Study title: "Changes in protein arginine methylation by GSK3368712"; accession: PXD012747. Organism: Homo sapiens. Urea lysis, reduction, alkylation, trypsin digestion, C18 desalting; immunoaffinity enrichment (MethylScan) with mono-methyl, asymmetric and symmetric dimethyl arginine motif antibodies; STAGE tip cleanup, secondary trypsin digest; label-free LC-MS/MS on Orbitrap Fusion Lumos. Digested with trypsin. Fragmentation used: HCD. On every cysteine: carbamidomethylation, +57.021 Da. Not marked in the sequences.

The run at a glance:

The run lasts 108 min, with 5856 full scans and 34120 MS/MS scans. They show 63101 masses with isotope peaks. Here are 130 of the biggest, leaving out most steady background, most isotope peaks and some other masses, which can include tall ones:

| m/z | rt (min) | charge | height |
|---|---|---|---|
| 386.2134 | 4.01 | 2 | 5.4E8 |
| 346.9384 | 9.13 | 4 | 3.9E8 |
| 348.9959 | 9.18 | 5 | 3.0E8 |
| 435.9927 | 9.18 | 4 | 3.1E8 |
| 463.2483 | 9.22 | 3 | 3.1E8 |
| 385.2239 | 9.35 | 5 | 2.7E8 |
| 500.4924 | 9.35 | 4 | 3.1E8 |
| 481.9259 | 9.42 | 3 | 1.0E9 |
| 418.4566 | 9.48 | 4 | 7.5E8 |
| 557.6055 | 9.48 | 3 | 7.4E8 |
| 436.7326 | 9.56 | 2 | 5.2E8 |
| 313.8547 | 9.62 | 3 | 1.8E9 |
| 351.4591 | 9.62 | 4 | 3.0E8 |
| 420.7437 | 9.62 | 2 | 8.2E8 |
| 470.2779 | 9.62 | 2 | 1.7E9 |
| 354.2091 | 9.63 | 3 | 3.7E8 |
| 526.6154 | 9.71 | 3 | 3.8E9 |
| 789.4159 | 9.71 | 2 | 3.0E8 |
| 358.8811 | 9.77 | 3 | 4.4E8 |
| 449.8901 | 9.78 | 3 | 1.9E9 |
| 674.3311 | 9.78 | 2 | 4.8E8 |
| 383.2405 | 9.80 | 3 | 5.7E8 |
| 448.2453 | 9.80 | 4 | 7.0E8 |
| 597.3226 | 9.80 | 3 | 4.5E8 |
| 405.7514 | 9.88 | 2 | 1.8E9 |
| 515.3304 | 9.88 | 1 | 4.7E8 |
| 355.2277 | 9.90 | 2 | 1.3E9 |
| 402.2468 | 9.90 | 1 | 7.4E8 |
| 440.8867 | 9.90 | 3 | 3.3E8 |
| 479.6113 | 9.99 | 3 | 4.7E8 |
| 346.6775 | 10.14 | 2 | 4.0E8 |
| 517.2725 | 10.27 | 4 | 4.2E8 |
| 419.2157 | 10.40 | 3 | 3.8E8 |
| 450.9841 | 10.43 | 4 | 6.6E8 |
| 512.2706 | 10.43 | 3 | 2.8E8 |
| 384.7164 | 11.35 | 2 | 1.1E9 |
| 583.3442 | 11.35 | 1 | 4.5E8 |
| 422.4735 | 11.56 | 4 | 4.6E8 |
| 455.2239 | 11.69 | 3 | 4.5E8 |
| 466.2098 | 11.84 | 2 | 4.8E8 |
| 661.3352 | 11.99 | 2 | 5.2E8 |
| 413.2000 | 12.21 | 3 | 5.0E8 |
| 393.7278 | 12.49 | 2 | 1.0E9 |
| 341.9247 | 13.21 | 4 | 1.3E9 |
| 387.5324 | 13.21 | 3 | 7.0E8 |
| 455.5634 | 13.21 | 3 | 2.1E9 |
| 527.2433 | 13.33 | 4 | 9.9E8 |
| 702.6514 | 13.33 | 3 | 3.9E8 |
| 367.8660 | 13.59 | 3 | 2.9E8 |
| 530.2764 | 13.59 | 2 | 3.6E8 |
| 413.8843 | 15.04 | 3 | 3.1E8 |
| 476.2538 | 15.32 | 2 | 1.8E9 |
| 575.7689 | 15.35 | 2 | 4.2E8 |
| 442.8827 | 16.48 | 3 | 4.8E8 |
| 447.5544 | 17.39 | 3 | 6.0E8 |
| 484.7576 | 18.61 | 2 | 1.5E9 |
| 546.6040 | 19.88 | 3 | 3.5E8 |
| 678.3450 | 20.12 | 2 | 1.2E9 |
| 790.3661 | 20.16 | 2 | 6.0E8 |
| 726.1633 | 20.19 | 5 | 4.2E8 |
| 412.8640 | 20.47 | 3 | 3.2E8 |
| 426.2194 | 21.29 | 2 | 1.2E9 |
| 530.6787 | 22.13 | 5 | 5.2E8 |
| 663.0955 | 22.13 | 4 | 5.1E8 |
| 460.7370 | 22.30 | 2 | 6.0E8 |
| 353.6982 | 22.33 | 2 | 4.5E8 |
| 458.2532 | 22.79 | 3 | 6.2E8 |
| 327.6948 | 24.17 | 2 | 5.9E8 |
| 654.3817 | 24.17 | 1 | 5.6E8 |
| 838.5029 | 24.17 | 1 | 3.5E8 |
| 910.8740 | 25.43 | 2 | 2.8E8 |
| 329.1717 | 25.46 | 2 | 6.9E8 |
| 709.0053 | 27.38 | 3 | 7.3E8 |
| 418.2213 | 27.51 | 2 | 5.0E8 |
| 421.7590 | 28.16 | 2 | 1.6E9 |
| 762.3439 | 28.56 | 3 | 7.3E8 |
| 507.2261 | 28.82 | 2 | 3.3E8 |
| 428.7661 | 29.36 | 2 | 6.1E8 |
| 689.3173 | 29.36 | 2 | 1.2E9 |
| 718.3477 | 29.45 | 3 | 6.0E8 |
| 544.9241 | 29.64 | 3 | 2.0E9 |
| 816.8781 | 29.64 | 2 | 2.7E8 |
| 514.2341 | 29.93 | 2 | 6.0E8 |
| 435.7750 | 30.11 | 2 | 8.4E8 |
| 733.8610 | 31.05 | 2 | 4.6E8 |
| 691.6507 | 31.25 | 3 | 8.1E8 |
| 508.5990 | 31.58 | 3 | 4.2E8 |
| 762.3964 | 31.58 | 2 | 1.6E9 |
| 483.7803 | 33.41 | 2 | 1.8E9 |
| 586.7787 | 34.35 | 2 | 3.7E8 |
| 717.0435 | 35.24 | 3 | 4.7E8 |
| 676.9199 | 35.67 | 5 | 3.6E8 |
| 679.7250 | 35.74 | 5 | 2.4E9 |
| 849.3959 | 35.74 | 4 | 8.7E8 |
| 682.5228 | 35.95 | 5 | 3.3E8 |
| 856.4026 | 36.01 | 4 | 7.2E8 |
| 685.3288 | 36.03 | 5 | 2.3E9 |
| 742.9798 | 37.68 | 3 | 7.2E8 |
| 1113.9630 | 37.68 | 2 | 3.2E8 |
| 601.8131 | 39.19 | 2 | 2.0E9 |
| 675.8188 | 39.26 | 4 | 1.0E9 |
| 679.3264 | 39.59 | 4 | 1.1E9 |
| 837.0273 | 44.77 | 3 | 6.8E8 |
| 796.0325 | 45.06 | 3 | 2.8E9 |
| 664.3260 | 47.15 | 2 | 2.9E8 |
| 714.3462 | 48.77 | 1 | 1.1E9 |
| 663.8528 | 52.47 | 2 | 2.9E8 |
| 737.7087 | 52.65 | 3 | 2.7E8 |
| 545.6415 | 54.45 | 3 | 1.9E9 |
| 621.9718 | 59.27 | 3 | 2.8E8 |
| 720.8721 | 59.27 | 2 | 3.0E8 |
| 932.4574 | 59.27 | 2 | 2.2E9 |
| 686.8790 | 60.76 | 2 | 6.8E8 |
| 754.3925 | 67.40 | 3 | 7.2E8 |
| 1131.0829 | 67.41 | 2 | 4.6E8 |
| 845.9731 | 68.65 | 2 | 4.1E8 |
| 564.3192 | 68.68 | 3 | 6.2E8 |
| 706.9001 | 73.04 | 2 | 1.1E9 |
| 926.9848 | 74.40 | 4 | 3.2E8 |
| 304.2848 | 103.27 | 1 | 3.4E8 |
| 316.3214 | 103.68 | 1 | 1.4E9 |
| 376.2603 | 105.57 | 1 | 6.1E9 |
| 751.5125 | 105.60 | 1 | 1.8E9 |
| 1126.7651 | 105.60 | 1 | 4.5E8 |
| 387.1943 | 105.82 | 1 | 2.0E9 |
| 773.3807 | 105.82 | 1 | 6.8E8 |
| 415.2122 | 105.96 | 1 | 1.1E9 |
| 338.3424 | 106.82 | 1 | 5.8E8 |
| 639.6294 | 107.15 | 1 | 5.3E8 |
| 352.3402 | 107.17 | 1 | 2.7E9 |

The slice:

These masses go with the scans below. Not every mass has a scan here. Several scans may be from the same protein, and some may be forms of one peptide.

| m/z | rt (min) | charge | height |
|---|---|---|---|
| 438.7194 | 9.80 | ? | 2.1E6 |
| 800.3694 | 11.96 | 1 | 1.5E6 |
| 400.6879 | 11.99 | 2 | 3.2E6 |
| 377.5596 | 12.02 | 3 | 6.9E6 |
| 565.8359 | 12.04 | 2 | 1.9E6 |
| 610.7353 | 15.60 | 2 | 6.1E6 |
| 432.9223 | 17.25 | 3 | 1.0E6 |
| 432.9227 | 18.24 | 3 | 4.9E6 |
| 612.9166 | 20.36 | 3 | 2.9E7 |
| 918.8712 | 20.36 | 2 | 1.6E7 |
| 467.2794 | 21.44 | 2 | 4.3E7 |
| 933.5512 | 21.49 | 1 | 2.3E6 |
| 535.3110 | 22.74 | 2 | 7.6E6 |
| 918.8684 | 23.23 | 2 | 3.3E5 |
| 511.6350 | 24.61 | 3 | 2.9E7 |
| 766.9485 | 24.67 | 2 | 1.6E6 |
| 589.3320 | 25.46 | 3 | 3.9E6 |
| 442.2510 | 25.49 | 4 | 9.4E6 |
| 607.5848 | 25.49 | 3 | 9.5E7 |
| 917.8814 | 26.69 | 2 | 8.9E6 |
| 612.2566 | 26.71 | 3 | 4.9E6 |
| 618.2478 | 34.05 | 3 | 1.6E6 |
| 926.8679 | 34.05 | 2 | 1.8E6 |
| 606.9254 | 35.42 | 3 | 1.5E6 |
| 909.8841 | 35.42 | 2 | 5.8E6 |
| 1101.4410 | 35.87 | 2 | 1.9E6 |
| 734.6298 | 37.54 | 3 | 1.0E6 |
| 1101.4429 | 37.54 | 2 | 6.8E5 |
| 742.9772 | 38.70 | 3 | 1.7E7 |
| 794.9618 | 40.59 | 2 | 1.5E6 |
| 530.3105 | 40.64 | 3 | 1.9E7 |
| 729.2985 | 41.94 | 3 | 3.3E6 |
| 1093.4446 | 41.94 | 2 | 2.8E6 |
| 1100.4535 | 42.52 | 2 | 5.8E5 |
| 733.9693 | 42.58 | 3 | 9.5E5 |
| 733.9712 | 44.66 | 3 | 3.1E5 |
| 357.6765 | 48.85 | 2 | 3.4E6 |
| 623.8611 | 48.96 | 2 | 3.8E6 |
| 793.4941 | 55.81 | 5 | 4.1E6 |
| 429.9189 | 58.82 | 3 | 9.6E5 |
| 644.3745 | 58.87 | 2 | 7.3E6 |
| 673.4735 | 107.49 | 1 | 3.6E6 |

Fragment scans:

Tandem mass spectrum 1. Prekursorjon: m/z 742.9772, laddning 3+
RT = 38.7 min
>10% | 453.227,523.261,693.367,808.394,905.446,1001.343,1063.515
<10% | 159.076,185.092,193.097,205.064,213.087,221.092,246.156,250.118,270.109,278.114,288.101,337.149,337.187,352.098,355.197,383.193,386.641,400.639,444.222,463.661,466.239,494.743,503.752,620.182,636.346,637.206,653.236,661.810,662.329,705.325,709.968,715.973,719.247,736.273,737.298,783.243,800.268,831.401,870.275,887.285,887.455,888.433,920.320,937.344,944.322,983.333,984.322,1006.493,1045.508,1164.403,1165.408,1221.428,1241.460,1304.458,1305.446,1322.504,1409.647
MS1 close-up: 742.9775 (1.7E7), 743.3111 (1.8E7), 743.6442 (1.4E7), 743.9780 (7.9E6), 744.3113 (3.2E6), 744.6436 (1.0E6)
Peak assignments: y2 +GR[Methyl] 246.156; y4 +GY 466.239; y5 +G 523.261; y6 +L 636.346; y7 +G 693.367; y8 +D 808.394; y9 +P 905.446; y9(2+) 453.227; y10 +T 1006.493; y10(2+) 503.752; y11 +G 1063.515; b2 +M[Oxidation]G 205.064; b3 +M[Oxidation] 352.098; b6 +GNN 637.206; b7 +Y 800.268; b9 +SG 944.322; b10 +G 1001.343; b11 +Y 1164.403; b12 +G 1221.428; y9-H2O(2+) 444.222; y10-H2O(2+) 494.743; y11-H2O 1045.508; y14-H2O(2+) 661.810; y15-H2O 1409.647; y15-H2O(2+) 705.325; b3-CH4SO 288.101; b6-NH3 620.182; b7-CH4SO 736.273; b7-NH3 783.243; b8-NH3 870.275; b10-CH4SO 937.344; b10-H2O 983.333; b10-NH3 984.322; b13-H2O 1304.458; b13-NH3 1305.446; p-NH3(3+) 737.298; int. GT 159.076; int. PD-CO 185.092; int. GY-CO 193.097; int. PD 213.087; int. GY 221.092; int. NY-CO 250.118; int. PDG 270.109; int. NY 278.114; int. PDGL 383.193; b11 iso1 1165.408
ID: M[Oxidation]GM[Oxidation]GNNYSGGYGTPDGLGGYGR[Methyl]
Probability: 99%

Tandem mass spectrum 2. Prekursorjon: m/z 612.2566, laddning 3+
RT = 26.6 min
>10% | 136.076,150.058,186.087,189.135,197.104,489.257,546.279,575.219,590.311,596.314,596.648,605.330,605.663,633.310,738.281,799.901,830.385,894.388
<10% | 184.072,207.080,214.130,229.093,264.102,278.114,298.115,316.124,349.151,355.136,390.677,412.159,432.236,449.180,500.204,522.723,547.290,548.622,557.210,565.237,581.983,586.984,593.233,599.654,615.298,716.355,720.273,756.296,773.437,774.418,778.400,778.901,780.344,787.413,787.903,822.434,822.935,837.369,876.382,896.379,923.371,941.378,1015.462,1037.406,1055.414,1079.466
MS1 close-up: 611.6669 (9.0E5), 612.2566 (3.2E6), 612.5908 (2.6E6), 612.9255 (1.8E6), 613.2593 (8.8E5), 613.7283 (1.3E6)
Peak assignments: y1 +R[Methyl] 189.135; y3 +GW 432.236; y4 +G 489.257; y5 +G 546.279; y6 +S 633.310; y7 +M[Oxidation] 780.344; y7(2+) 390.677; y8 +G 837.369; y9 +G 894.388; y11 +GQ 1079.466; b4 229.093; b5 +S 316.124; b8 +GGY 593.233; b9 +Y 756.296; b11 +GQ 941.378; b13 +GG 1055.414; y6-H2O 615.298; y9-H2O 876.382; b5-H2O 298.115; b6-H2O 355.136; b7-H2O 412.159; b8-H2O 575.219; b9-H2O 738.281; b11-H2O 923.371; b13-H2O 1037.406; a8 565.237; int. GGY 278.114; int. YGQ 349.151; Imm-Y 136.076
ID: GGGGSGGYYGQGGM[Oxidation]SGGGWR[Methyl]
Probability: 99%

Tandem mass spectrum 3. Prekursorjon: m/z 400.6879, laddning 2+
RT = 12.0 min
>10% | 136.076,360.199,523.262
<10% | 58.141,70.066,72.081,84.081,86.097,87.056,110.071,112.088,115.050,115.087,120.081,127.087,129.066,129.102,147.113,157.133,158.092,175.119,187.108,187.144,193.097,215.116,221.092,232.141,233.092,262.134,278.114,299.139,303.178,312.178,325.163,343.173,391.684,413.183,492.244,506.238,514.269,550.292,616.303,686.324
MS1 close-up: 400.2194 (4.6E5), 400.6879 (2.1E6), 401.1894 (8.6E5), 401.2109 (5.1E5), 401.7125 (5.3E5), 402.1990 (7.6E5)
Peak assignments: y1 +R 175.119; y2 +G 232.141; y3 +A 303.178; y4 +G 360.199; y5 +Y 523.262; y5(2+) 262.134; y6 +Y 686.324; b2 +GG 115.050; b3 +Y 278.114; y1-NH3 158.092; y2-NH3 215.116; y4-NH3 343.173; y5-NH3 506.238; a2 87.056; p-H2O(2+) 391.684; int. GA 129.066; int. GY-CO 193.097; int. GY 221.092; Imm-R-NH3 112.088; Imm-Y 136.076
ID: GGYYGAGR
Probability: 99%

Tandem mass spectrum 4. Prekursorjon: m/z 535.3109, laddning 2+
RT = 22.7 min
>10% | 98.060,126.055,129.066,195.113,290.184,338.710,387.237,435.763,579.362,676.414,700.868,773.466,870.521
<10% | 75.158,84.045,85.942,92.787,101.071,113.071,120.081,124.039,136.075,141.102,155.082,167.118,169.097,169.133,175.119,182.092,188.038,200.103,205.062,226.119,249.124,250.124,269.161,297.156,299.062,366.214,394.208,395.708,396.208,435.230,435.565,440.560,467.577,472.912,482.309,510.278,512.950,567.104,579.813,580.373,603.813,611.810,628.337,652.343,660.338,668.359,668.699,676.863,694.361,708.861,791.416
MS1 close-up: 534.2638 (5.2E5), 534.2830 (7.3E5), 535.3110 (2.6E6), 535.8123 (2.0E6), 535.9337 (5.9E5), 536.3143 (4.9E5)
Peak assignments: y4 482.309; y5 +P 579.362; y5(2+) 290.184; y6 +P 676.414; y6(2+) 338.710; y7 +P 773.466; y7(2+) 387.237; y8 +P 870.521; y8(2+) 435.763; b2 +GA 129.066; b3 +A 200.103; b4 +P 297.156; b5 +P 394.208; y2-NH3 269.161; b3-H2O 182.092; a2 101.071; a5 366.214; int. AP-CO 141.102; int. PP-CO 167.118; int. AP 169.097; int. PP 195.113
ID: GAAPPPPPVPR[Methyl]
Probability: 99%

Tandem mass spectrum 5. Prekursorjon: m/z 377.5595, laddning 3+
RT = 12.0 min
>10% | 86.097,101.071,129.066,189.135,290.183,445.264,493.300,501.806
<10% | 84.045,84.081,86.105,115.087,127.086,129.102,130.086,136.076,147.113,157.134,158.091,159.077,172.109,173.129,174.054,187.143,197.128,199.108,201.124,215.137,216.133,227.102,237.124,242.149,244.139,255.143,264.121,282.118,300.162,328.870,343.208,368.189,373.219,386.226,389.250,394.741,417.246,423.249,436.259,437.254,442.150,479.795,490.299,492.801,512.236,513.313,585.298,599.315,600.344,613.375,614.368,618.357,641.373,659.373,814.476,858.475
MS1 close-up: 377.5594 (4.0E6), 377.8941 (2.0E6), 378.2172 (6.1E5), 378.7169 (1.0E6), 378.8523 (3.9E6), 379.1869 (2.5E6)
Peak assignments: y1 +R[Methyl] 189.135; y2 +T 290.183; y3 +V 389.250; y4 +T 490.299; y6 +GA 618.357; y7(2+) +R[Methyl] 394.741; y8(2+) +T 445.264; y9(2+) +I 501.806; b2 +GA 129.066; b3 +I 242.149; b5 +TR[Methyl] 513.313; b7 +GA 641.373; y1-NH3 172.109; y6-H2O 600.344; y7-NH3(2+) 386.226; y8-H2O(2+) 436.259; y9-H2O(2+) 492.801; a2 101.071; a7 613.375; int. TV-CO 173.129; int. IT-CO 187.143; int. IT-H2O 197.128; int. TV 201.124; int. IT 215.137; Imm-L/I 86.097; y9-H2O(2+) iso1 493.300
ID: GAITR[Methyl]GATVTR[Methyl]
Probability: 90%

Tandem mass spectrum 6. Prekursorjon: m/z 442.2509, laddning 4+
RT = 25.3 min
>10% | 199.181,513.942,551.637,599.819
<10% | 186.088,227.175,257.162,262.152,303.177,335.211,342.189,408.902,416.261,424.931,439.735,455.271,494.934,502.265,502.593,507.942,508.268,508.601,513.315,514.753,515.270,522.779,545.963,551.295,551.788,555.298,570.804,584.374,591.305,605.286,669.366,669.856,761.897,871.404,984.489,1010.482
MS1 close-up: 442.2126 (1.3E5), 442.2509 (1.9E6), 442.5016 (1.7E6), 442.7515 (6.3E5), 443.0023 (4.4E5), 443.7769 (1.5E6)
Peak assignments: y3 +GGR[Methyl] 303.177; y4 +I 416.261; y5 +P 513.315; y5(2+) 257.162; y6(2+) +R 335.211; y7(3+) +D 262.152; y9(2+) +PY 522.779; y10(2+) +G 551.295; y11(2+) +P 599.819; y13(3+) +QR 494.934; y14(3+) +G 513.942; y15(3+) +L 551.637; b2 +LL 227.175; y11-NH3(2+) 591.305; y14-NH3(2+) 761.897; a2 199.181; int. GQ 186.088; int. GQR 342.189; int. LGQR 455.271
ID: LLGQRPGPYDRPIGGR[Methyl]
Probability: 99%

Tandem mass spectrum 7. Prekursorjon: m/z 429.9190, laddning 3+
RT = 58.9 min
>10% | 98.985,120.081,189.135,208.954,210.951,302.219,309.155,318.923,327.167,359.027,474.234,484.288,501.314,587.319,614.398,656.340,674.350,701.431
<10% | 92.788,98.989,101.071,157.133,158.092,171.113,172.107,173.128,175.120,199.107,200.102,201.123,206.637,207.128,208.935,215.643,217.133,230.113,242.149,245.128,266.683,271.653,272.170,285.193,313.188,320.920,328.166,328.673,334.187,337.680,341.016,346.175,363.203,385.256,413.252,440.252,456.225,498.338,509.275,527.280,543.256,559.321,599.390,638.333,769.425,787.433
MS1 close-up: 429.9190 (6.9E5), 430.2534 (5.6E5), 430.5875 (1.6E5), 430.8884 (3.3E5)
Peak assignments: y1 +R[Methyl] 189.135; y2 +L 302.219; y3(2+) +Q 215.643; y4 +A 501.314; y5 +L 614.398; y6 +S 701.431; b2 +FP 245.128; b3 +T 346.175; b4 +Q 474.234; b5 +I 587.319; b6 +S 674.350; b7 +L 787.433; y1-NH3 172.107; y2-NH3 285.193; y3-NH3 413.252; y3-NH3(2+) 207.128; y4-NH3 484.288; b3-H2O 328.166; b4-H2O 456.225; b6-H2O 656.340; b7-H2O 769.425; a2 217.133; a5 559.321; int. PT-CO 171.113; int. IS-CO 173.128; int. PT 199.107; int. AQ 200.102; int. IS 201.123; int. TQ 230.113; int. QI 242.149; int. PTQ-H2O 309.155; int. LAQ 313.188; int. PTQ 327.167; int. PTQI 440.252; int. PTQIS 527.280; Imm-Q 101.071; Imm-F 120.081
ID: FPTQISLAQLR[Methyl]
Probability: 98%

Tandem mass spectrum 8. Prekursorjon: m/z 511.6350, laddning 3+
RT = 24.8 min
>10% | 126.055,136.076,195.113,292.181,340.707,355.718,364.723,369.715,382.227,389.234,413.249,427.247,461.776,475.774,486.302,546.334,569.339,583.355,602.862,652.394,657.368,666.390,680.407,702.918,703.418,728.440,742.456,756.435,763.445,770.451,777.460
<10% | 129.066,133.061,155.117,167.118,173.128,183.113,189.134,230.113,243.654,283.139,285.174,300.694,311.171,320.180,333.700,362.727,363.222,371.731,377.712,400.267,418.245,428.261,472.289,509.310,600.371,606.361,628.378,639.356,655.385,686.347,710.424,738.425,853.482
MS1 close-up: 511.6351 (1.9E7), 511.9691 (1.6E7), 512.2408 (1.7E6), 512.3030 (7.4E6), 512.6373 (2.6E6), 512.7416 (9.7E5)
Peak assignments: y1 +R[Methyl] 189.134; y4 +PTV 486.302; y4(2+) 243.654; y5 +P 583.355; y5(2+) 292.181; y6 +P 680.407; y6(2+) 340.707; y7 +P 777.460; y7(2+) 389.234; y11(2+) 602.862; y12(2+) +V 652.394; y13(2+) +T 702.918; b2 +GA 129.066; b3 +T 230.113; b7 657.368; b8 +V 756.435; b9 +P 853.482; b9(2+) 427.247; b10(2+) +P 475.774; b4-H2O 311.171; b7-H2O 639.356; b7-H2O(2+) 320.180; b8-H2O(2+) 369.715; b9-H2O(2+) 418.245; a8 728.440; int. PP-CO 167.118; int. PP 195.113; int. VTR[Methyl]G 428.261; int. TVTR[Methyl] 472.289; y13(2+) iso1 703.418
ID: GATVTR[Methyl]GVPPPPTVR[Methyl]
Probability: 85%

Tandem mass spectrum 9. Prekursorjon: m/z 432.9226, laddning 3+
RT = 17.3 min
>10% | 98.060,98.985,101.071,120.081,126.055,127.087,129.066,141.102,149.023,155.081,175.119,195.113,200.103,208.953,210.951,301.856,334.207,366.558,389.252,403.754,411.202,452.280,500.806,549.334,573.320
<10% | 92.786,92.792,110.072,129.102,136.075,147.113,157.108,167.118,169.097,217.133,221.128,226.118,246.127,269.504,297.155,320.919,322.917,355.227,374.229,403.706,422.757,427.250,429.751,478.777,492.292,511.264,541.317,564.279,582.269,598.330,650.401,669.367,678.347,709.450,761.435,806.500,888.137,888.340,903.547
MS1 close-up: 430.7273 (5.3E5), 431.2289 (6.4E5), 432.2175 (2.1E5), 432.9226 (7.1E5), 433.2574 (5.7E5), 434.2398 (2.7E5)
Relative to scan 4, the neutral mass is about 227.14 Da heavier. The peaks in common include scan 4's b2, b3 and b4. Shifted by that mass, divided by the ion's charge: scan 4's y4 to 709.450 (y6 here), y5 to 806.500 (y7 here), y5(2+) to 403.754 (y7(2+) here), y6 to 903.547 (y8 here), y6(2+) to 452.280 (y8(2+) here).
Peak assignments: y1 +R 175.119; y6 709.450; y6(2+) 355.227; y7 +P 806.500; y7(2+) 403.754; y8 +P 903.547; y8(2+) 452.280; y9(2+) +P 500.806; y10(2+) +P 549.334; y10(3+) 366.558; b2 +GA 129.066; b3 +A 200.103; b4 +P 297.155; y1-H2O 157.108; y9-NH3(2+) 492.292; a2 101.071; p-NH3(3+) 427.250; int. AP-CO 141.102; int. PP-CO 167.118; int. AP 169.097; int. PP 195.113
ID: GAAPPPPPVPR[Dimethyl]GR
Probability: 80%

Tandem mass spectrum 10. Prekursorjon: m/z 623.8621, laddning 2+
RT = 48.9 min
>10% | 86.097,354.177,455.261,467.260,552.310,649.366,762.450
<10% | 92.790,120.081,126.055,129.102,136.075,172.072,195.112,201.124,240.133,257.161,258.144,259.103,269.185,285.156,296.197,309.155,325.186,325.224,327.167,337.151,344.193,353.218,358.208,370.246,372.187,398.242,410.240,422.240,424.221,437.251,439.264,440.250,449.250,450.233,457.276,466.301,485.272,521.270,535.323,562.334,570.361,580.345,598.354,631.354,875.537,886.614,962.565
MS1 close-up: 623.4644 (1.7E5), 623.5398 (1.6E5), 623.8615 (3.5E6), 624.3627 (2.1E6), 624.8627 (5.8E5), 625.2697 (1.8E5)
Peak assignments: y4 358.208; y5 +P 455.261; y6 +P 552.310; y7 +P 649.366; y7(2+) 325.186; y8 +L 762.450; y9 +L 875.537; y10 +S 962.565; b3 +GGG 172.072; b4 +L 285.156; b5 +S 372.187; b6 +L 485.272; b7 +L 598.354; y1-H2O 129.102; b5-H2O 354.177; b6-H2O 467.260; b7-H2O 580.345; a4 257.161; a5 344.193; a6 457.276; a7 570.361; int. PP 195.112; int. LS 201.124; int. GLS-H2O 240.133; int. GLS 258.144; int. PPGG 309.155; Imm-L/I 86.097
ID: GGGLSLLPPPPGGK
Probability: 99%

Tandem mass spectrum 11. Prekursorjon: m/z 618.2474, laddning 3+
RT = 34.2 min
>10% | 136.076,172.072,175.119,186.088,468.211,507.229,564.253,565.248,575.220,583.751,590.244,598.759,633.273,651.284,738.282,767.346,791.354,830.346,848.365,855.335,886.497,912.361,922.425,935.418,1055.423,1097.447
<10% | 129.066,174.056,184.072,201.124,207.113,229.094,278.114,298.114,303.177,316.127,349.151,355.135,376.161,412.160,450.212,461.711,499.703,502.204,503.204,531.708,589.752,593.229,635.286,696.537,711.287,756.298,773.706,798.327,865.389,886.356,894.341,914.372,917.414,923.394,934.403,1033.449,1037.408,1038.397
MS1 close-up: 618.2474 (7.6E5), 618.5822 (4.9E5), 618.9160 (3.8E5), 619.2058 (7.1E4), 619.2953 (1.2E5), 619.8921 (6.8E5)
Against scan 2, this peptide measures about 17.97 Da heavier. The peaks in common include scan 2's b4, b5, b8, b9 and b13. Moved by the same mass: scan 2's y3 to 450.212, y4 to 507.229, y5 to 564.253, y6 to 651.284, y7 to 798.327.
Peak assignments: y1 +R 175.119; y3 +GW[Dioxidation] 450.212; y4 +G 507.229; y5 +G 564.253; y6 +S 651.284; y7 +M[Oxidation] 798.327; y8 +G 855.335; y9 +G 912.361; y11 +GQ 1097.447; b3 +GGG 172.072; b4 +G 229.094; b5 +S 316.127; b8 +GGY 593.229; b9 +Y 756.298; b13 1055.423; y2-NH3 376.161; y6-H2O 633.273; y9-CH4SO 848.365; y9-H2O 894.341; y11-CH4SO 1033.449; b5-H2O 298.114; b6-H2O 355.135; b7-H2O 412.160; b8-H2O 575.220; b9-H2O 738.282; b13-H2O 1037.408; b13-NH3 1038.397; int. GQ 186.088; int. GGY 278.114; int. YGQ 349.151; Imm-Y 136.076
ID: GGGGSGGYYGQGGM[Oxidation]SGGGW[Dioxidation]R
Probability: 90%

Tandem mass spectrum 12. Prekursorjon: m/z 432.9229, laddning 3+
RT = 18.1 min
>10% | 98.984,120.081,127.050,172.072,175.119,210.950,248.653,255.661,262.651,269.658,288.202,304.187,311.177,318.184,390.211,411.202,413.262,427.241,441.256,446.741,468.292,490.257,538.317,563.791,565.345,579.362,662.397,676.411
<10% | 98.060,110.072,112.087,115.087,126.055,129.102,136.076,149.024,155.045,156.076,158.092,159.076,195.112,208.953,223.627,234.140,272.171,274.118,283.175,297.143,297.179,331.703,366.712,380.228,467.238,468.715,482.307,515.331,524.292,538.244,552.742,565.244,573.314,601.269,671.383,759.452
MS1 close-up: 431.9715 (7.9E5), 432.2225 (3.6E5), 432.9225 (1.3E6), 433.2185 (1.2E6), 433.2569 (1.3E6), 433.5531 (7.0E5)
Peak assignments: y1 +R 175.119; y2 +P 272.171; y4 +PV 468.292; y5 +P 565.345; y5(2+) 283.175; y6 +P 662.397; y6(2+) 331.703; y7 +P 759.452; y7(2+) 380.228; b5 441.256; b6(2+) +P 269.658; b7(2+) +P 318.184; b8(2+) +P 366.712; y1-NH3 158.092; a5 413.262; Imm-R-NH3 112.087
ID: GR[Dimethyl]GAAPPPPPVPR
Probability: 80%

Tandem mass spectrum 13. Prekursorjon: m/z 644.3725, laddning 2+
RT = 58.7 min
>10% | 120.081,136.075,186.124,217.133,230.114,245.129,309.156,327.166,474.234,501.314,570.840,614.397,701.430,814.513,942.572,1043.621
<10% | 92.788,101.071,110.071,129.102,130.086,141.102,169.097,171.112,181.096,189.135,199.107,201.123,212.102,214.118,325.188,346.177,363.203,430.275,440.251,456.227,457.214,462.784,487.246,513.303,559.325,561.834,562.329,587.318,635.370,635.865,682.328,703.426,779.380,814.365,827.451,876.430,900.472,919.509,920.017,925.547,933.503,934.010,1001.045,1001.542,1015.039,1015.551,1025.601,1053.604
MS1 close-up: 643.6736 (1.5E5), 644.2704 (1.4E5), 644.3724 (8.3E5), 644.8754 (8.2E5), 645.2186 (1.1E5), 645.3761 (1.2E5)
The same neutral mass as scan 7, at another charge and at about the same time. Recurring here: that scan's b2, b3, b4, b5, y1, y4, y5 and y6.
Peak assignments: y1 +R[Methyl] 189.135; y3 +QL 430.275; y4 +A 501.314; y5 +L 614.397; y6 +S 701.430; y7 +I 814.513; y8 +Q 942.572; y9 +T 1043.621; y10(2+) +P 570.840; b2 +FP 245.129; b3 +T 346.177; b4 +Q 474.234; b5 +I 587.318; y8-NH3 925.547; y8-H2O(2+) 462.784; y9-H2O 1025.601; y9-H2O(2+) 513.303; y10-H2O(2+) 561.834; y10-NH3(2+) 562.329; b4-H2O 456.227; a2 217.133; a5 559.325; p-H2O(2+) 635.370; p-NH3(2+) 635.865; int. PT-CO 171.112; int. PT-H2O 181.096; int. PT 199.107; int. IS 201.123; int. TQ-H2O 212.102; int. TQ 230.114; int. PTQ-H2O 309.156; int. PTQ 327.166; int. PTQI 440.251; Imm-Q 101.071; Imm-F 120.081
ID: FPTQISLAQLR[Methyl]
Probability: 99%

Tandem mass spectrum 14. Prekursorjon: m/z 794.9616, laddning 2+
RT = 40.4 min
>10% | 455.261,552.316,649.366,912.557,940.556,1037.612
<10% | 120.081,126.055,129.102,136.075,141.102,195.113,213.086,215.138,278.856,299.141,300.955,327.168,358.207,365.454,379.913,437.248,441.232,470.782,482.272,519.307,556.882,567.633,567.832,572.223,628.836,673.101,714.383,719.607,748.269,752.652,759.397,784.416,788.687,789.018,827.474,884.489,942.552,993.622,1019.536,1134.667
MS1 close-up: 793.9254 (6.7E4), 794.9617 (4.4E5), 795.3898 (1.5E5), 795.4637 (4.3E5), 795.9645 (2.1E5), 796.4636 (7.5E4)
Relative to scan 10, the neutral mass is about 342.20 Da heavier. Shared peaks include that scan's y4, y5, y6 and y7. Moved by the same mass: that scan's b5 to 714.383 (b8 here), b6 to 827.474 (b9 here), b7 to 940.556 (b10 here).
Peak assignments: y4 358.207; y5 +P 455.261; y6 +P 552.316; y7 +P 649.366; b8 714.383; b9 +L 827.474; b10 +L 940.556; b10(2+) 470.782; b11 +P 1037.612; b11(2+) 519.307; b12 +P 1134.667; b12(2+) 567.832; y1-H2O 129.102; a10 912.557; int. PP 195.113
ID: TAR[Methyl]GGGLSLLPPPPGGK
Probability: 90%

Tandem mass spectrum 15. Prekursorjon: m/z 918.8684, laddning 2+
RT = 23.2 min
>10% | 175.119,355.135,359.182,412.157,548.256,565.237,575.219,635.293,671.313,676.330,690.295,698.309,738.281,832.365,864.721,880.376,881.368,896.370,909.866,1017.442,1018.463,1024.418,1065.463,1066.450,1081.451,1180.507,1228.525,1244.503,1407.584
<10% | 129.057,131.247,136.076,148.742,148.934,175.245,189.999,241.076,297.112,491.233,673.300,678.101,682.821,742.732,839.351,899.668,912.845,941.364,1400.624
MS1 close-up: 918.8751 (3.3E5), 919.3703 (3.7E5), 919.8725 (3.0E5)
Relative to scan 2, the neutral mass is about 1.97 Da heavier. Recurring here: scan 2's b11. Moved by the same mass: that scan's y4 to 491.233, y5 to 548.256, y6 to 635.293, y8 to 839.351, y9 to 896.370.
Peak assignments: y1 +R 175.119; y4 +GGW[Oxidation] 491.233; y5 +G 548.256; y6 +S 635.293; y8 +GM[Oxidation] 839.351; y9 +G 896.370; y10 +Q 1024.418; y11 +G 1081.451; y12 +Y 1244.503; y13 +Y 1407.584; b11 941.364; y2-H2O 359.182; y19-H2O(2+) 881.368; b6-H2O 355.135; b7-H2O 412.157; b8-H2O 575.219; b9-H2O 738.281; p-H2O(2+) 909.866; Imm-Y 136.076
ID: GGGGSGGYYGQGGM[Oxidation]SGGGW[Oxidation]R
Probability: 70%

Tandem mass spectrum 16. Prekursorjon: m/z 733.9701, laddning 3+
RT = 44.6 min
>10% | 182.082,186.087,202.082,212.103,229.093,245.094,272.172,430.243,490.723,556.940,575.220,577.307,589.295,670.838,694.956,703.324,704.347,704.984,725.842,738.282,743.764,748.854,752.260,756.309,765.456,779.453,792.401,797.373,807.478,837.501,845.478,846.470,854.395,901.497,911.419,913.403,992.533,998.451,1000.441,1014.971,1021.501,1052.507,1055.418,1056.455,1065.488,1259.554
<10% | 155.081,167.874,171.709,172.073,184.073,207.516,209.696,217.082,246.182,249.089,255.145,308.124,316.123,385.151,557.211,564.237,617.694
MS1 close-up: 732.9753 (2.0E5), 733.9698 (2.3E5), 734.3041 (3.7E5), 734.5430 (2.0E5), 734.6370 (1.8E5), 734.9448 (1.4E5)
Against scan 11, this peptide measures about 347.17 Da heavier. Shared peaks include scan 11's b3, b4, b5, b9 and b13. Shifted by that mass: that scan's y3 to 797.373 (y6 here), y4 to 854.395 (y7 here), y5 to 911.419 (y8 here), y6 to 998.451 (y9 here), y9 to 1259.554 (y12 here).
Peak assignments: y1 +Y 182.082; y6 797.373; y7 +G 854.395; y8 +G 911.419; y9 +S 998.451; y12 +GGM[Oxidation] 1259.554; b3 +GGG 172.073; b4 +G 229.093; b5 +S 316.123; b9 756.309; b13 1055.418; y9-H2O(2+) 490.723; y10-H2O(2+) 564.237; b8-H2O 575.220; b9-H2O 738.282; int. GGS-H2O 184.073; int. GGS 202.082
ID: GGGGSGGYYGQGGM[Oxidation]SGGGWR[Dimethyl]GMY
Probability: 85%

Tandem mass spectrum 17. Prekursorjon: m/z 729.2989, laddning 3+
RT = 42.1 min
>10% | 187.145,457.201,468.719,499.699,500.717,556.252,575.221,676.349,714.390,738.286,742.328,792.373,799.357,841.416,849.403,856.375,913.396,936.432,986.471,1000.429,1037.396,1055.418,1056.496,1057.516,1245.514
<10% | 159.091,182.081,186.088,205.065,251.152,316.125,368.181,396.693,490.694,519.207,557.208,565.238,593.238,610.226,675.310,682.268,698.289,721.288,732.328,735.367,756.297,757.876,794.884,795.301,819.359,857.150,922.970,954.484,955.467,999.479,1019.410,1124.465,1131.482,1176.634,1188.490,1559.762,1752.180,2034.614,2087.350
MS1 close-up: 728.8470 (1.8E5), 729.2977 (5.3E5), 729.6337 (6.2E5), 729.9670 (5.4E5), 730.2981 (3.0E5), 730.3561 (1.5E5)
Compared with scan 2, this peptide measures about 351.13 Da heavier. Recurring here: that scan's b5, b8, b9 and b13. Shifted by that mass: scan 2's y7 to 1131.482 (y10 here), y8 to 1188.490 (y11 here), y9 to 1245.514 (y12 here).
Peak assignments: y1 +Y 182.081; y4 +R[Methyl]GM[Oxidation] 556.252; y5 +W 742.328; y6 +G 799.357; y7 +G 856.375; y8 +G 913.396; y8(2+) 457.201; y9 +S 1000.429; y9(2+) 500.717; y10 +M 1131.482; y11 +G 1188.490; y12 +G 1245.514; b5 316.125; b8 +GGY 593.238; b9 +Y 756.297; b13 1055.418; y7-CH4SO 792.373; y8-CH4SO 849.403; y9-CH4SO 936.432; y9-CH4SO(2+) 468.719; b8-H2O 575.221; b9-H2O 738.286; b10-H2O 795.301; b13-H2O 1037.396; a8 565.238; int. GQ 186.088; int. GM[Oxidation] 205.065; Imm-W 159.091
ID: GGGGSGGYYGQGGMSGGGWR[Methyl]GM[Oxidation]Y
Probability: 99%

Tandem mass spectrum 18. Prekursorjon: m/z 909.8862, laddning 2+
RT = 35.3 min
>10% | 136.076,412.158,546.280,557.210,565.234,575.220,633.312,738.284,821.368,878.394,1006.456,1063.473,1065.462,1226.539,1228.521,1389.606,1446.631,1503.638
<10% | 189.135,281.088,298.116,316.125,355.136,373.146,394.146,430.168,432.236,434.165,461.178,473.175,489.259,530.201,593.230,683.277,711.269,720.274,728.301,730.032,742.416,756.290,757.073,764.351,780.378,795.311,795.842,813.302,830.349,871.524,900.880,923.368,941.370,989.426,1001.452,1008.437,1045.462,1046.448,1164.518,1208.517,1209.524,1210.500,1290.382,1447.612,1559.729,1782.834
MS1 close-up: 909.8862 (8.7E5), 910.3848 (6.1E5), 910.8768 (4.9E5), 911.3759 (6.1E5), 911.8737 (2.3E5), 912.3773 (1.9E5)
Relative to scan 2, the neutral mass is about 15.99 Da lighter. The peaks in common include that scan's b8, b9, b11, y1, y3, y4, y5 and y6. Moved by the same mass: scan 2's y7 to 764.351, y8 to 821.368, y9 to 878.394, y11 to 1063.473.
Peak assignments: y1 +R[Methyl] 189.135; y3 +GW 432.236; y4 +G 489.259; y5 +G 546.280; y6 +S 633.312; y7 +M 764.351; y8 +G 821.368; y9 +G 878.394; y10 +Q 1006.456; y11 +G 1063.473; y12 +Y 1226.539; y13 +Y 1389.606; y14 +G 1446.631; y15 +G 1503.638; y16(2+) +S 795.842; b5 316.125; b6 +G 373.146; b7 +G 430.168; b8 +Y 593.230; b9 +Y 756.290; b11 +GQ 941.370; y10-NH3 989.426; y11-H2O 1045.462; y11-NH3 1046.448; y12-H2O 1208.517; y12-NH3 1209.524; b5-H2O 298.116; b6-H2O 355.136; b7-H2O 412.158; b8-H2O 575.220; b9-H2O 738.284; b10-H2O 795.311; b11-H2O 923.368; a8 565.234; a9 728.301; p-H2O(2+) 900.880; Imm-Y 136.076
ID: GGGGSGGYYGQGGMSGGGWR[Methyl]
Probability: 99%

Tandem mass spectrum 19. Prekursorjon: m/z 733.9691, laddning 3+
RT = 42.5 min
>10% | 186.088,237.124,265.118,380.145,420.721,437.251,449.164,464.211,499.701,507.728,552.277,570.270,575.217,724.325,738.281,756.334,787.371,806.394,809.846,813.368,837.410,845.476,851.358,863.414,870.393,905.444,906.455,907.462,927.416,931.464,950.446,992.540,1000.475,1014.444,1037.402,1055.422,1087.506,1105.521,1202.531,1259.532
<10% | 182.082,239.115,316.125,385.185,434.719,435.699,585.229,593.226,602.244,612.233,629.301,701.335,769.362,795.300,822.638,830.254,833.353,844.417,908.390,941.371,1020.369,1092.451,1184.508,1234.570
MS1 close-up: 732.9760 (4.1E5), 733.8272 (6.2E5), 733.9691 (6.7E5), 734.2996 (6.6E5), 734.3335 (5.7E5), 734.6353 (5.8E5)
Same precursor as scan 16, but 2 min earlier. A modification may sit on another residue here, which would move the fragments between the two sites. Shared peaks include that scan's b5, b13, y1 and y12.
Peak assignments: y1 +Y 182.082; y4 +R[Dimethyl]GM[Oxidation] 570.270; y6 +GW 813.368; y7 +G 870.393; y7(2+) 435.699; y8 +G 927.416; y8(2+) 464.211; y9 +S 1014.444; y9(2+) 507.728; y12 +GGM 1259.532; b5 316.125; b8 +GGY 593.226; b11 +YGQ 941.371; b13 +GG 1055.422; y2-CH4SO 265.118; y7-CH4SO 806.394; y8-CH4SO 863.414; y9-CH4SO 950.446; y11-H2O 1184.508; b8-H2O 575.217; b9-H2O 738.281; b10-H2O 795.300; b13-H2O 1037.402
ID: GGGGSGGYYGQGGMSGGGWR[Dimethyl]GM[Oxidation]Y
Probability: 85%

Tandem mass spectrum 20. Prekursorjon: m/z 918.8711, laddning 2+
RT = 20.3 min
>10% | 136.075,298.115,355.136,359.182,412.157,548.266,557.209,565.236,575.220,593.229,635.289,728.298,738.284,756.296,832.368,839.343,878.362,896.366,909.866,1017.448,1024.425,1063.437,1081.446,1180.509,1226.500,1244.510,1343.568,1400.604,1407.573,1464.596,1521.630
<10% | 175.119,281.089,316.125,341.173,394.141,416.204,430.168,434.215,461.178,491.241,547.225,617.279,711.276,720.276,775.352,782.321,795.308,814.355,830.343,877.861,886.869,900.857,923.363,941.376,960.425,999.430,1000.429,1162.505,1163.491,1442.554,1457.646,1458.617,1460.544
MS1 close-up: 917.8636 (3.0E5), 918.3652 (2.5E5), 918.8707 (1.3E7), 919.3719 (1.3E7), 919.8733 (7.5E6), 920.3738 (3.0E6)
Against scan 2, this peptide measures about 1.98 Da heavier. Recurring here: scan 2's b5, b8, b9 and b11. Moved by the same mass: that scan's y3 to 434.215, y4 to 491.241, y6 to 635.289, y7 to 782.321, y8 to 839.343.
Peak assignments: y1 +R 175.119; y3 +GW[Oxidation] 434.215; y4 +G 491.241; y6 +SG 635.289; y7 +M[Oxidation] 782.321; y8 +G 839.343; y9 +G 896.366; y10 +Q 1024.425; y11 +G 1081.446; y12 +Y 1244.510; y13 +Y 1407.573; y14 +G 1464.596; y15 +G 1521.630; b5 316.125; b7 +GG 430.168; b8 +Y 593.229; b9 +Y 756.296; b11 +GQ 941.376; b18 1460.544; y2-H2O 359.182; y3-H2O 416.204; y6-H2O 617.279; y8-CH4SO 775.352; y9-CH4SO 832.368; y9-H2O 878.362; y10-CH4SO 960.425; y11-CH4SO 1017.448; y11-H2O 1063.437; y12-CH4SO 1180.509; y12-H2O 1226.500; y13-CH4SO 1343.568; y14-CH4SO 1400.604; b5-H2O 298.115; b6-H2O 355.136; b7-H2O 412.157; b8-H2O 575.220; b9-H2O 738.284; b10-H2O 795.308; b11-H2O 923.363; b18-H2O 1442.554; a8 565.236; a9 728.298; p-CH4SO(2+) 886.869; p-H2O(2+) 909.866; Imm-Y 136.075
ID: GGGGSGGYYGQGGM[Oxidation]SGGGW[Oxidation]R
Probability: 90%

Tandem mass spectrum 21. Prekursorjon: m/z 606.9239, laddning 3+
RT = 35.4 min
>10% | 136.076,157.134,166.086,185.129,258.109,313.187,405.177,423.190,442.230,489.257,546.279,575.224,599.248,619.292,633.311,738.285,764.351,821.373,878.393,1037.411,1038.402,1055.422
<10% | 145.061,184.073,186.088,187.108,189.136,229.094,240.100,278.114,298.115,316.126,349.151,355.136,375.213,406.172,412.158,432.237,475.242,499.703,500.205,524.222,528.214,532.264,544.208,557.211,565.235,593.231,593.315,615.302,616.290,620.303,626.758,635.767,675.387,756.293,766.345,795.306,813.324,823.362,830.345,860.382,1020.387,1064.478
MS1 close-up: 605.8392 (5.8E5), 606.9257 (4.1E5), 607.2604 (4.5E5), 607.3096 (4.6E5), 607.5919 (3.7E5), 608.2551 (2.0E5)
Same neutral mass as scan 18, at another charge and at about the same time. Recurring here: that scan's y1, y3, y4, y5, y6, y7, y8 and y9.
Peak assignments: y1 +R[Methyl] 189.136; y2 +W 375.213; y3 +G 432.237; y4 +G 489.257; y5 +G 546.279; y6 +S 633.311; y7 +M 764.351; y8 +G 821.373; y9 +G 878.393; b4 229.094; b5 +S 316.126; b8 +GGY 593.231; b9 +Y 756.293; b10 +G 813.324; b13 +QGG 1055.422; y6-H2O 615.302; y6-NH3 616.290; y9-H2O 860.382; b5-H2O 298.115; b6-H2O 355.136; b7-H2O 412.158; b8-H2O 575.224; b9-H2O 738.285; b10-H2O 795.306; b13-H2O 1037.411; b13-NH3 1038.402; a8 565.235; int. GS 145.061; int. GQ 186.088; int. GGY 278.114; int. YGQ 349.151; int. YGQG 406.172; Imm-Y 136.076
ID: GGGGSGGYYGQGGMSGGGWR[Methyl]
Probability: 99%

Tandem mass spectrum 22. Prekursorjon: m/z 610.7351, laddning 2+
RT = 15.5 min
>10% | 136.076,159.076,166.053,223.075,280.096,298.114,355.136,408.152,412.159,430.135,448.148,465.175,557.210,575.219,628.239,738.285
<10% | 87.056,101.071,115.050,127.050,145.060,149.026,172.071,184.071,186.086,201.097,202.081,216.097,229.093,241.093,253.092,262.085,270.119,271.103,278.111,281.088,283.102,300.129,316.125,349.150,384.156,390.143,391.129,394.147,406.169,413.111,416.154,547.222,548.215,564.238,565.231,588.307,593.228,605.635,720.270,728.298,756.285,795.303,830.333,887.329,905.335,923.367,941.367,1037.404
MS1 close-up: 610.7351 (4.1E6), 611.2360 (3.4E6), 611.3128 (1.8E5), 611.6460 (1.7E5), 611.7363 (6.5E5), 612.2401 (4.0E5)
Relative to scan 20, the neutral mass is about 616.27 Da lighter. Recurring here: scan 20's b5, b8, b9 and b11. Shifted by that mass: scan 20's y7 to 166.053 (y1 here), y8 to 223.075 (y2 here), y9 to 280.096 (y3 here), y10 to 408.152 (y4 here), y11 to 465.175 (y5 here).
Peak assignments: y1 +M[Oxidation] 166.053; y2 +G 223.075; y3 +G 280.096; y4 +Q 408.152; y5 +G 465.175; y6 +Y 628.239; y9 +GGY 905.335; b2 +GG 115.050; b3 +G 172.071; b4 +G 229.093; b5 +S 316.125; b8 +GGY 593.228; b9 +Y 756.285; b11 +GQ 941.367; y2-CH4SO 159.076; y3-CH4SO 216.097; y3-H2O 262.085; y4-H2O 390.143; y4-NH3 391.129; y5-NH3 448.148; y6-CH4SO 564.238; b5-H2O 298.114; b6-H2O 355.136; b7-H2O 412.159; b8-H2O 575.219; b9-H2O 738.285; b10-H2O 795.303; b11-H2O 923.367; b13-H2O 1037.404; a2 87.056; a4 201.097; a9 728.298; int. GS-H2O 127.050; int. GS 145.060; int. GGS-H2O 184.071; int. GQ 186.086; int. GGS 202.081; int. GGY 278.111; int. GQGG 300.129; int. YGQ 349.150; int. GYY 384.156; int. YGQG 406.169; Imm-Q 101.071; Imm-Y 136.076
ID: GGGGSGGYYGQGGM[Oxidation]
Probability: 99%

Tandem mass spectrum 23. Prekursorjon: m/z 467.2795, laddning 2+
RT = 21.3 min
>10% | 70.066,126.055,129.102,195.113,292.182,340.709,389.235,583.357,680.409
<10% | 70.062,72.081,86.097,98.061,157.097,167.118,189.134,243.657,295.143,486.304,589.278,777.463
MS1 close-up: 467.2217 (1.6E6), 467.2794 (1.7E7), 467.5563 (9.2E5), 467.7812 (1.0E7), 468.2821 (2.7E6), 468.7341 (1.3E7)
Against scan 8, this peptide measures about 599.34 Da lighter. Recurring here: that scan's y4, y4(2+), y5, y5(2+), y6, y6(2+), y7 and y7(2+). Moved by the same mass: scan 8's b8 to 157.097 (b2 here).
Peak assignments: y1 +R[Methyl] 189.134; y4 +PTV 486.304; y4(2+) 243.657; y5 +P 583.357; y5(2+) 292.182; y6 +P 680.409; y6(2+) 340.709; y7 +P 777.463; y7(2+) 389.235; b2 +GV 157.097; a2 129.102; int. PP-CO 167.118; int. PP 195.113; Imm-P 70.066; Imm-V 72.081
ID: GVPPPPTVR[Methyl]
Probability: 99%

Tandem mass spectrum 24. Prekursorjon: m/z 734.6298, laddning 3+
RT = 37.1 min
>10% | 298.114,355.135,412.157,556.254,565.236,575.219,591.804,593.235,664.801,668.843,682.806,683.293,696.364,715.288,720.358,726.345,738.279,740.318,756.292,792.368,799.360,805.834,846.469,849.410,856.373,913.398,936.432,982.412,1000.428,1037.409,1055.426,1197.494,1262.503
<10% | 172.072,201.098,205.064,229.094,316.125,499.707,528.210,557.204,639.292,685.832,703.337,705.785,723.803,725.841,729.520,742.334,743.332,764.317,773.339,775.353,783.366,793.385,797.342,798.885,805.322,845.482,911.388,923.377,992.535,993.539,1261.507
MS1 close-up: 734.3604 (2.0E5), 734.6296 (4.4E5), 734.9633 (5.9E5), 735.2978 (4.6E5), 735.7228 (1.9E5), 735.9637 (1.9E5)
Compared with scan 17, this peptide measures about 15.99 Da heavier. Shared peaks include scan 17's b9, b13, y4, y5, y6, y7, y8 and y9. Moved by the same mass: that scan's y12 to 1261.507.
Peak assignments: y4 556.254; y5 +W 742.334; y6 +G 799.360; y7 +G 856.373; y8 +G 913.398; y9 +S 1000.428; y12 +GGM[Oxidation] 1261.507; y14(2+) +GQ 723.803; y15(2+) +Y 805.322; b3 +GGG 172.072; b4 +G 229.094; b5 +S 316.125; b8 +GGY 593.235; b9 +Y 756.292; b13 1055.426; y9-CH4SO 936.432; y9-H2O 982.412; y10-H2O(2+) 565.236; y14-NH3(2+) 715.288; b5-H2O 298.114; b6-H2O 355.135; b7-H2O 412.157; b8-H2O 575.219; b9-H2O 738.279; b11-H2O 923.377; b13-H2O 1037.409; a4 201.098; int. GM[Oxidation] 205.064
ID: GGGGSGGYYGQGGM[Oxidation]SGGGWR[Methyl]GM[Oxidation]Y
Probability: 99%

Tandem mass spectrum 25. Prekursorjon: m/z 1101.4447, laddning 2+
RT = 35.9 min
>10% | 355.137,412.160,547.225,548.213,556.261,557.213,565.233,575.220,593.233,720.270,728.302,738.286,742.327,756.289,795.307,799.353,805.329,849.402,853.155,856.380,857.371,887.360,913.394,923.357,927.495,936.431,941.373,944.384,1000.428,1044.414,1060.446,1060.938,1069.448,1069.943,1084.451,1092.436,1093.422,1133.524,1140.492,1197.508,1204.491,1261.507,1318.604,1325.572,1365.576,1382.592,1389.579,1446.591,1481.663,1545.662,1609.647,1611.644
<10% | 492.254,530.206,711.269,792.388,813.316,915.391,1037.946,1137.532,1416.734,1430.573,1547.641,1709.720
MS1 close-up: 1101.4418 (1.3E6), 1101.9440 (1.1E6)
The same neutral mass as scan 24, at another charge. The peaks in common include that scan's y4, y5, y6, y7, y8, y9, y12 and y15(2+).
Peak assignments: y4 556.261; y5 +W 742.327; y6 +G 799.353; y7 +G 856.380; y8 +G 913.394; y9 +S 1000.428; y11 +GM[Oxidation] 1204.491; y12 +G 1261.507; y13 +Q 1389.579; y14 +G 1446.591; y15 +Y 1609.647; y15(2+) 805.329; y21(2+) 1044.414; b8 593.233; b9 +Y 756.289; b10 +G 813.316; b11 +Q 941.373; y4-CH4SO 492.254; y8-CH4SO 849.402; y9-CH4SO 936.431; y11-CH4SO 1140.492; y12-CH4SO 1197.508; y13-CH4SO 1325.572; y14-CH4SO 1382.592; b6-H2O 355.137; b7-H2O 412.160; b8-H2O 575.220; b9-H2O 738.286; b10-H2O 795.307; b11-H2O 923.357; a8 565.233; a9 728.302; p-CH4SO(2+) 1069.448; p-H2O(2+) 1092.436; p-CH4SO(2+) iso1 1069.943
ID: GGGGSGGYYGQGGM[Oxidation]SGGGWR[Methyl]GM[Oxidation]Y
Probability: 99%

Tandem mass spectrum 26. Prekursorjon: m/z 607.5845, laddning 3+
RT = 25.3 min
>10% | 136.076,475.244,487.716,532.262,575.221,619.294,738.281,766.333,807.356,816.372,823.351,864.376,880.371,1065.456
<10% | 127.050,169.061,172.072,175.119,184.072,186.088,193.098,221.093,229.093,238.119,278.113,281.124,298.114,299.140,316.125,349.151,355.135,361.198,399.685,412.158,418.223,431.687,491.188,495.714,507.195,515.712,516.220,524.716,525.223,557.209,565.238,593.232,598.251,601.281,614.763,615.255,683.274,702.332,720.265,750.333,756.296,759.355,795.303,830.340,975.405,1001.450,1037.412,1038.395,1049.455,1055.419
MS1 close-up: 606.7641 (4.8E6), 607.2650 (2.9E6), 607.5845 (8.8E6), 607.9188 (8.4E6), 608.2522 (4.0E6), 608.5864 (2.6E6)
Compared with scan 20, the neutral mass is about 16.00 Da lighter. The peaks in common include scan 20's b5, b8, b9 and y1. Moved by the same mass: that scan's y3 to 418.223, y4 to 475.244, y6 to 619.294, y7 to 766.333, y8 to 823.351.
Peak assignments: y1 +R 175.119; y2 +W 361.198; y3 +G 418.223; y4 +G 475.244; y5 +G 532.262; y6 +S 619.294; y7 +M[Oxidation] 766.333; y8 +G 823.351; y9 +G 880.371; y11 +GQ 1065.456; y12(2+) +Y 614.763; b3 +GGG 172.072; b4 +G 229.093; b5 +S 316.125; b8 +GGY 593.232; b9 +Y 756.296; b13 1055.419; y6-H2O 601.281; y7-CH4SO 702.332; y8-CH4SO 759.355; y9-CH4SO 816.372; y9-H2O(2+) 431.687; y10-H2O(2+) 495.714; y11-CH4SO 1001.450; y11-NH3(2+) 524.716; b5-H2O 298.114; b6-H2O 355.135; b7-H2O 412.158; b8-H2O 575.221; b9-H2O 738.281; b10-H2O 795.303; b13-H2O 1037.412; b13-NH3 1038.395; a8 565.238; int. GQ 186.088; int. GY-CO 193.098; int. GY 221.093; int. GGY 278.113; int. YGQ 349.151; Imm-Y 136.076
ID: GGGGSGGYYGQGGM[Oxidation]SGGGWR
Probability: 99%

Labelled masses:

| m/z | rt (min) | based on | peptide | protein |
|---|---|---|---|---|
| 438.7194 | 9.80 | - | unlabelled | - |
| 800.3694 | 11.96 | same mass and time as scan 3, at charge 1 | GGYYGAGR | HNRNPH3 |
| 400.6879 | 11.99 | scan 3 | GGYYGAGR | HNRNPH3 |
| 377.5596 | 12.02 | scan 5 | GAITR[Methyl]GATVTR[Methyl] | KHDRBS1 |
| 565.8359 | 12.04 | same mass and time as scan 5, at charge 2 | GAITR[Methyl]GATVTR[Methyl] | KHDRBS1 |
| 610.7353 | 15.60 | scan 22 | GGGGSGGYYGQGGM[Oxidation] | HNRNPH3 |
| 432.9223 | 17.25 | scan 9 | GAAPPPPPVPR[Dimethyl]GR (uncertain) | KHDRBS1, if the peptide is right |
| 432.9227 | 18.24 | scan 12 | GR[Dimethyl]GAAPPPPPVPR (uncertain) | KHDRBS1, if the peptide is right |
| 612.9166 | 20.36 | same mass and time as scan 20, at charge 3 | GGGGSGGYYGQGGM[Oxidation]SGGGW[Oxidation]R | HNRNPH3 |
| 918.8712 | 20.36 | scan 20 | GGGGSGGYYGQGGM[Oxidation]SGGGW[Oxidation]R | HNRNPH3 |
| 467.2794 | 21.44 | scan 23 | GVPPPPTVR[Methyl] | KHDRBS1 |
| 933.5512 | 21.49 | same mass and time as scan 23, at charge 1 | GVPPPPTVR[Methyl] | KHDRBS1 |
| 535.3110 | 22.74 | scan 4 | GAAPPPPPVPR[Methyl] | KHDRBS1 |
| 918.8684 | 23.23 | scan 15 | GGGGSGGYYGQGGM[Oxidation]SGGGW[Oxidation]R (uncertain) | HNRNPH3, if the peptide is right |
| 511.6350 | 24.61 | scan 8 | GATVTR[Methyl]GVPPPPTVR[Methyl] | KHDRBS1 |
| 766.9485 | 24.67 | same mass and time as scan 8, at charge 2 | GATVTR[Methyl]GVPPPPTVR[Methyl] | KHDRBS1 |
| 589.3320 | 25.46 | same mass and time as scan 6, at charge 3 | LLGQRPGPYDRPIGGR[Methyl] | HNRNPH3 |
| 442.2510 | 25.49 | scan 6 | LLGQRPGPYDRPIGGR[Methyl] | HNRNPH3 |
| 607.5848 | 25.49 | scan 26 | GGGGSGGYYGQGGM[Oxidation]SGGGWR | HNRNPH3 |
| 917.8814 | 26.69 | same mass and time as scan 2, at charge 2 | GGGGSGGYYGQGGM[Oxidation]SGGGWR[Methyl] | HNRNPH3 |
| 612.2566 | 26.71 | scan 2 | GGGGSGGYYGQGGM[Oxidation]SGGGWR[Methyl] | HNRNPH3 |
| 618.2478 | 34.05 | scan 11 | GGGGSGGYYGQGGM[Oxidation]SGGGW[Dioxidation]R | HNRNPH3 |
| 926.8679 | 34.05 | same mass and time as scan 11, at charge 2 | GGGGSGGYYGQGGM[Oxidation]SGGGW[Dioxidation]R | HNRNPH3 |
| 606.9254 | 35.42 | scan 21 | GGGGSGGYYGQGGMSGGGWR[Methyl] | HNRNPH3 |
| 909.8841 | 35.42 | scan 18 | GGGGSGGYYGQGGMSGGGWR[Methyl] | HNRNPH3 |
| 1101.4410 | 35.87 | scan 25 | GGGGSGGYYGQGGM[Oxidation]SGGGWR[Methyl]GM[Oxidation]Y | HNRNPH3 |
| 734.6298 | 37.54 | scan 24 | GGGGSGGYYGQGGM[Oxidation]SGGGWR[Methyl]GM[Oxidation]Y | HNRNPH3 |
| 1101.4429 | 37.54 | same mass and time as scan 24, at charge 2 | GGGGSGGYYGQGGM[Oxidation]SGGGWR[Methyl]GM[Oxidation]Y | HNRNPH3 |
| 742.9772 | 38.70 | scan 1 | M[Oxidation]GM[Oxidation]GNNYSGGYGTPDGLGGYGR[Methyl] | HNRNPH3 |
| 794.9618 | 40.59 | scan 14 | TAR[Methyl]GGGLSLLPPPPGGK | NECAP1 |
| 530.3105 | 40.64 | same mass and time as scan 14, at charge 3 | TAR[Methyl]GGGLSLLPPPPGGK | NECAP1 |
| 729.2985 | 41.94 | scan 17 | GGGGSGGYYGQGGMSGGGWR[Methyl]GM[Oxidation]Y | HNRNPH3 |
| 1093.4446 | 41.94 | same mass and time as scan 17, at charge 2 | GGGGSGGYYGQGGMSGGGWR[Methyl]GM[Oxidation]Y | HNRNPH3 |
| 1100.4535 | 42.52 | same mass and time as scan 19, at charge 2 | GGGGSGGYYGQGGMSGGGWR[Dimethyl]GM[Oxidation]Y | HNRNPH3 |
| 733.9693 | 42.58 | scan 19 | GGGGSGGYYGQGGMSGGGWR[Dimethyl]GM[Oxidation]Y | HNRNPH3 |
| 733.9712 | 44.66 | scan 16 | GGGGSGGYYGQGGM[Oxidation]SGGGWR[Dimethyl]GMY | HNRNPH3 |
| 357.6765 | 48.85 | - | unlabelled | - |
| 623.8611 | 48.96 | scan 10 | GGGLSLLPPPPGGK | NECAP1 |
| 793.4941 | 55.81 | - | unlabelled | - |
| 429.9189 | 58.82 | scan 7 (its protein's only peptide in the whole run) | FPTQISLAQLR[Methyl] | TRIM24 (rests on one peptide) |
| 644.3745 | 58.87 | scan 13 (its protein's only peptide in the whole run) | FPTQISLAQLR[Methyl] | TRIM24 (rests on one peptide) |
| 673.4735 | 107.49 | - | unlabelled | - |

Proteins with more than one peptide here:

- Scans 1, 2, 3, 6, 11, 16, 17, 18, 19, 20, 21, 22, 24, 25 and 26: 6 peptides of Heterogeneous nuclear ribonucleoprotein H3 (HNRNPH3, P31942). These scans cover residues 106-129 and 302-346 of its 346 residues. Scan 15 may belong here too.
- Scans 4, 5, 8 and 23: 4 peptides of KH domain-containing, RNA-binding, signal transduction-associated protein 1 (KHDRBS1, Q07666). These scans cover residues 292-302 and 321-340 of its 443 residues. Scans 9 and 12 may belong here too.
- Scans 10 and 14: 2 peptides of Adaptin ear-binding coat-associated protein 1 (NECAP1, Q8NC96). These scans cover residues 178-194 of its 275 residues.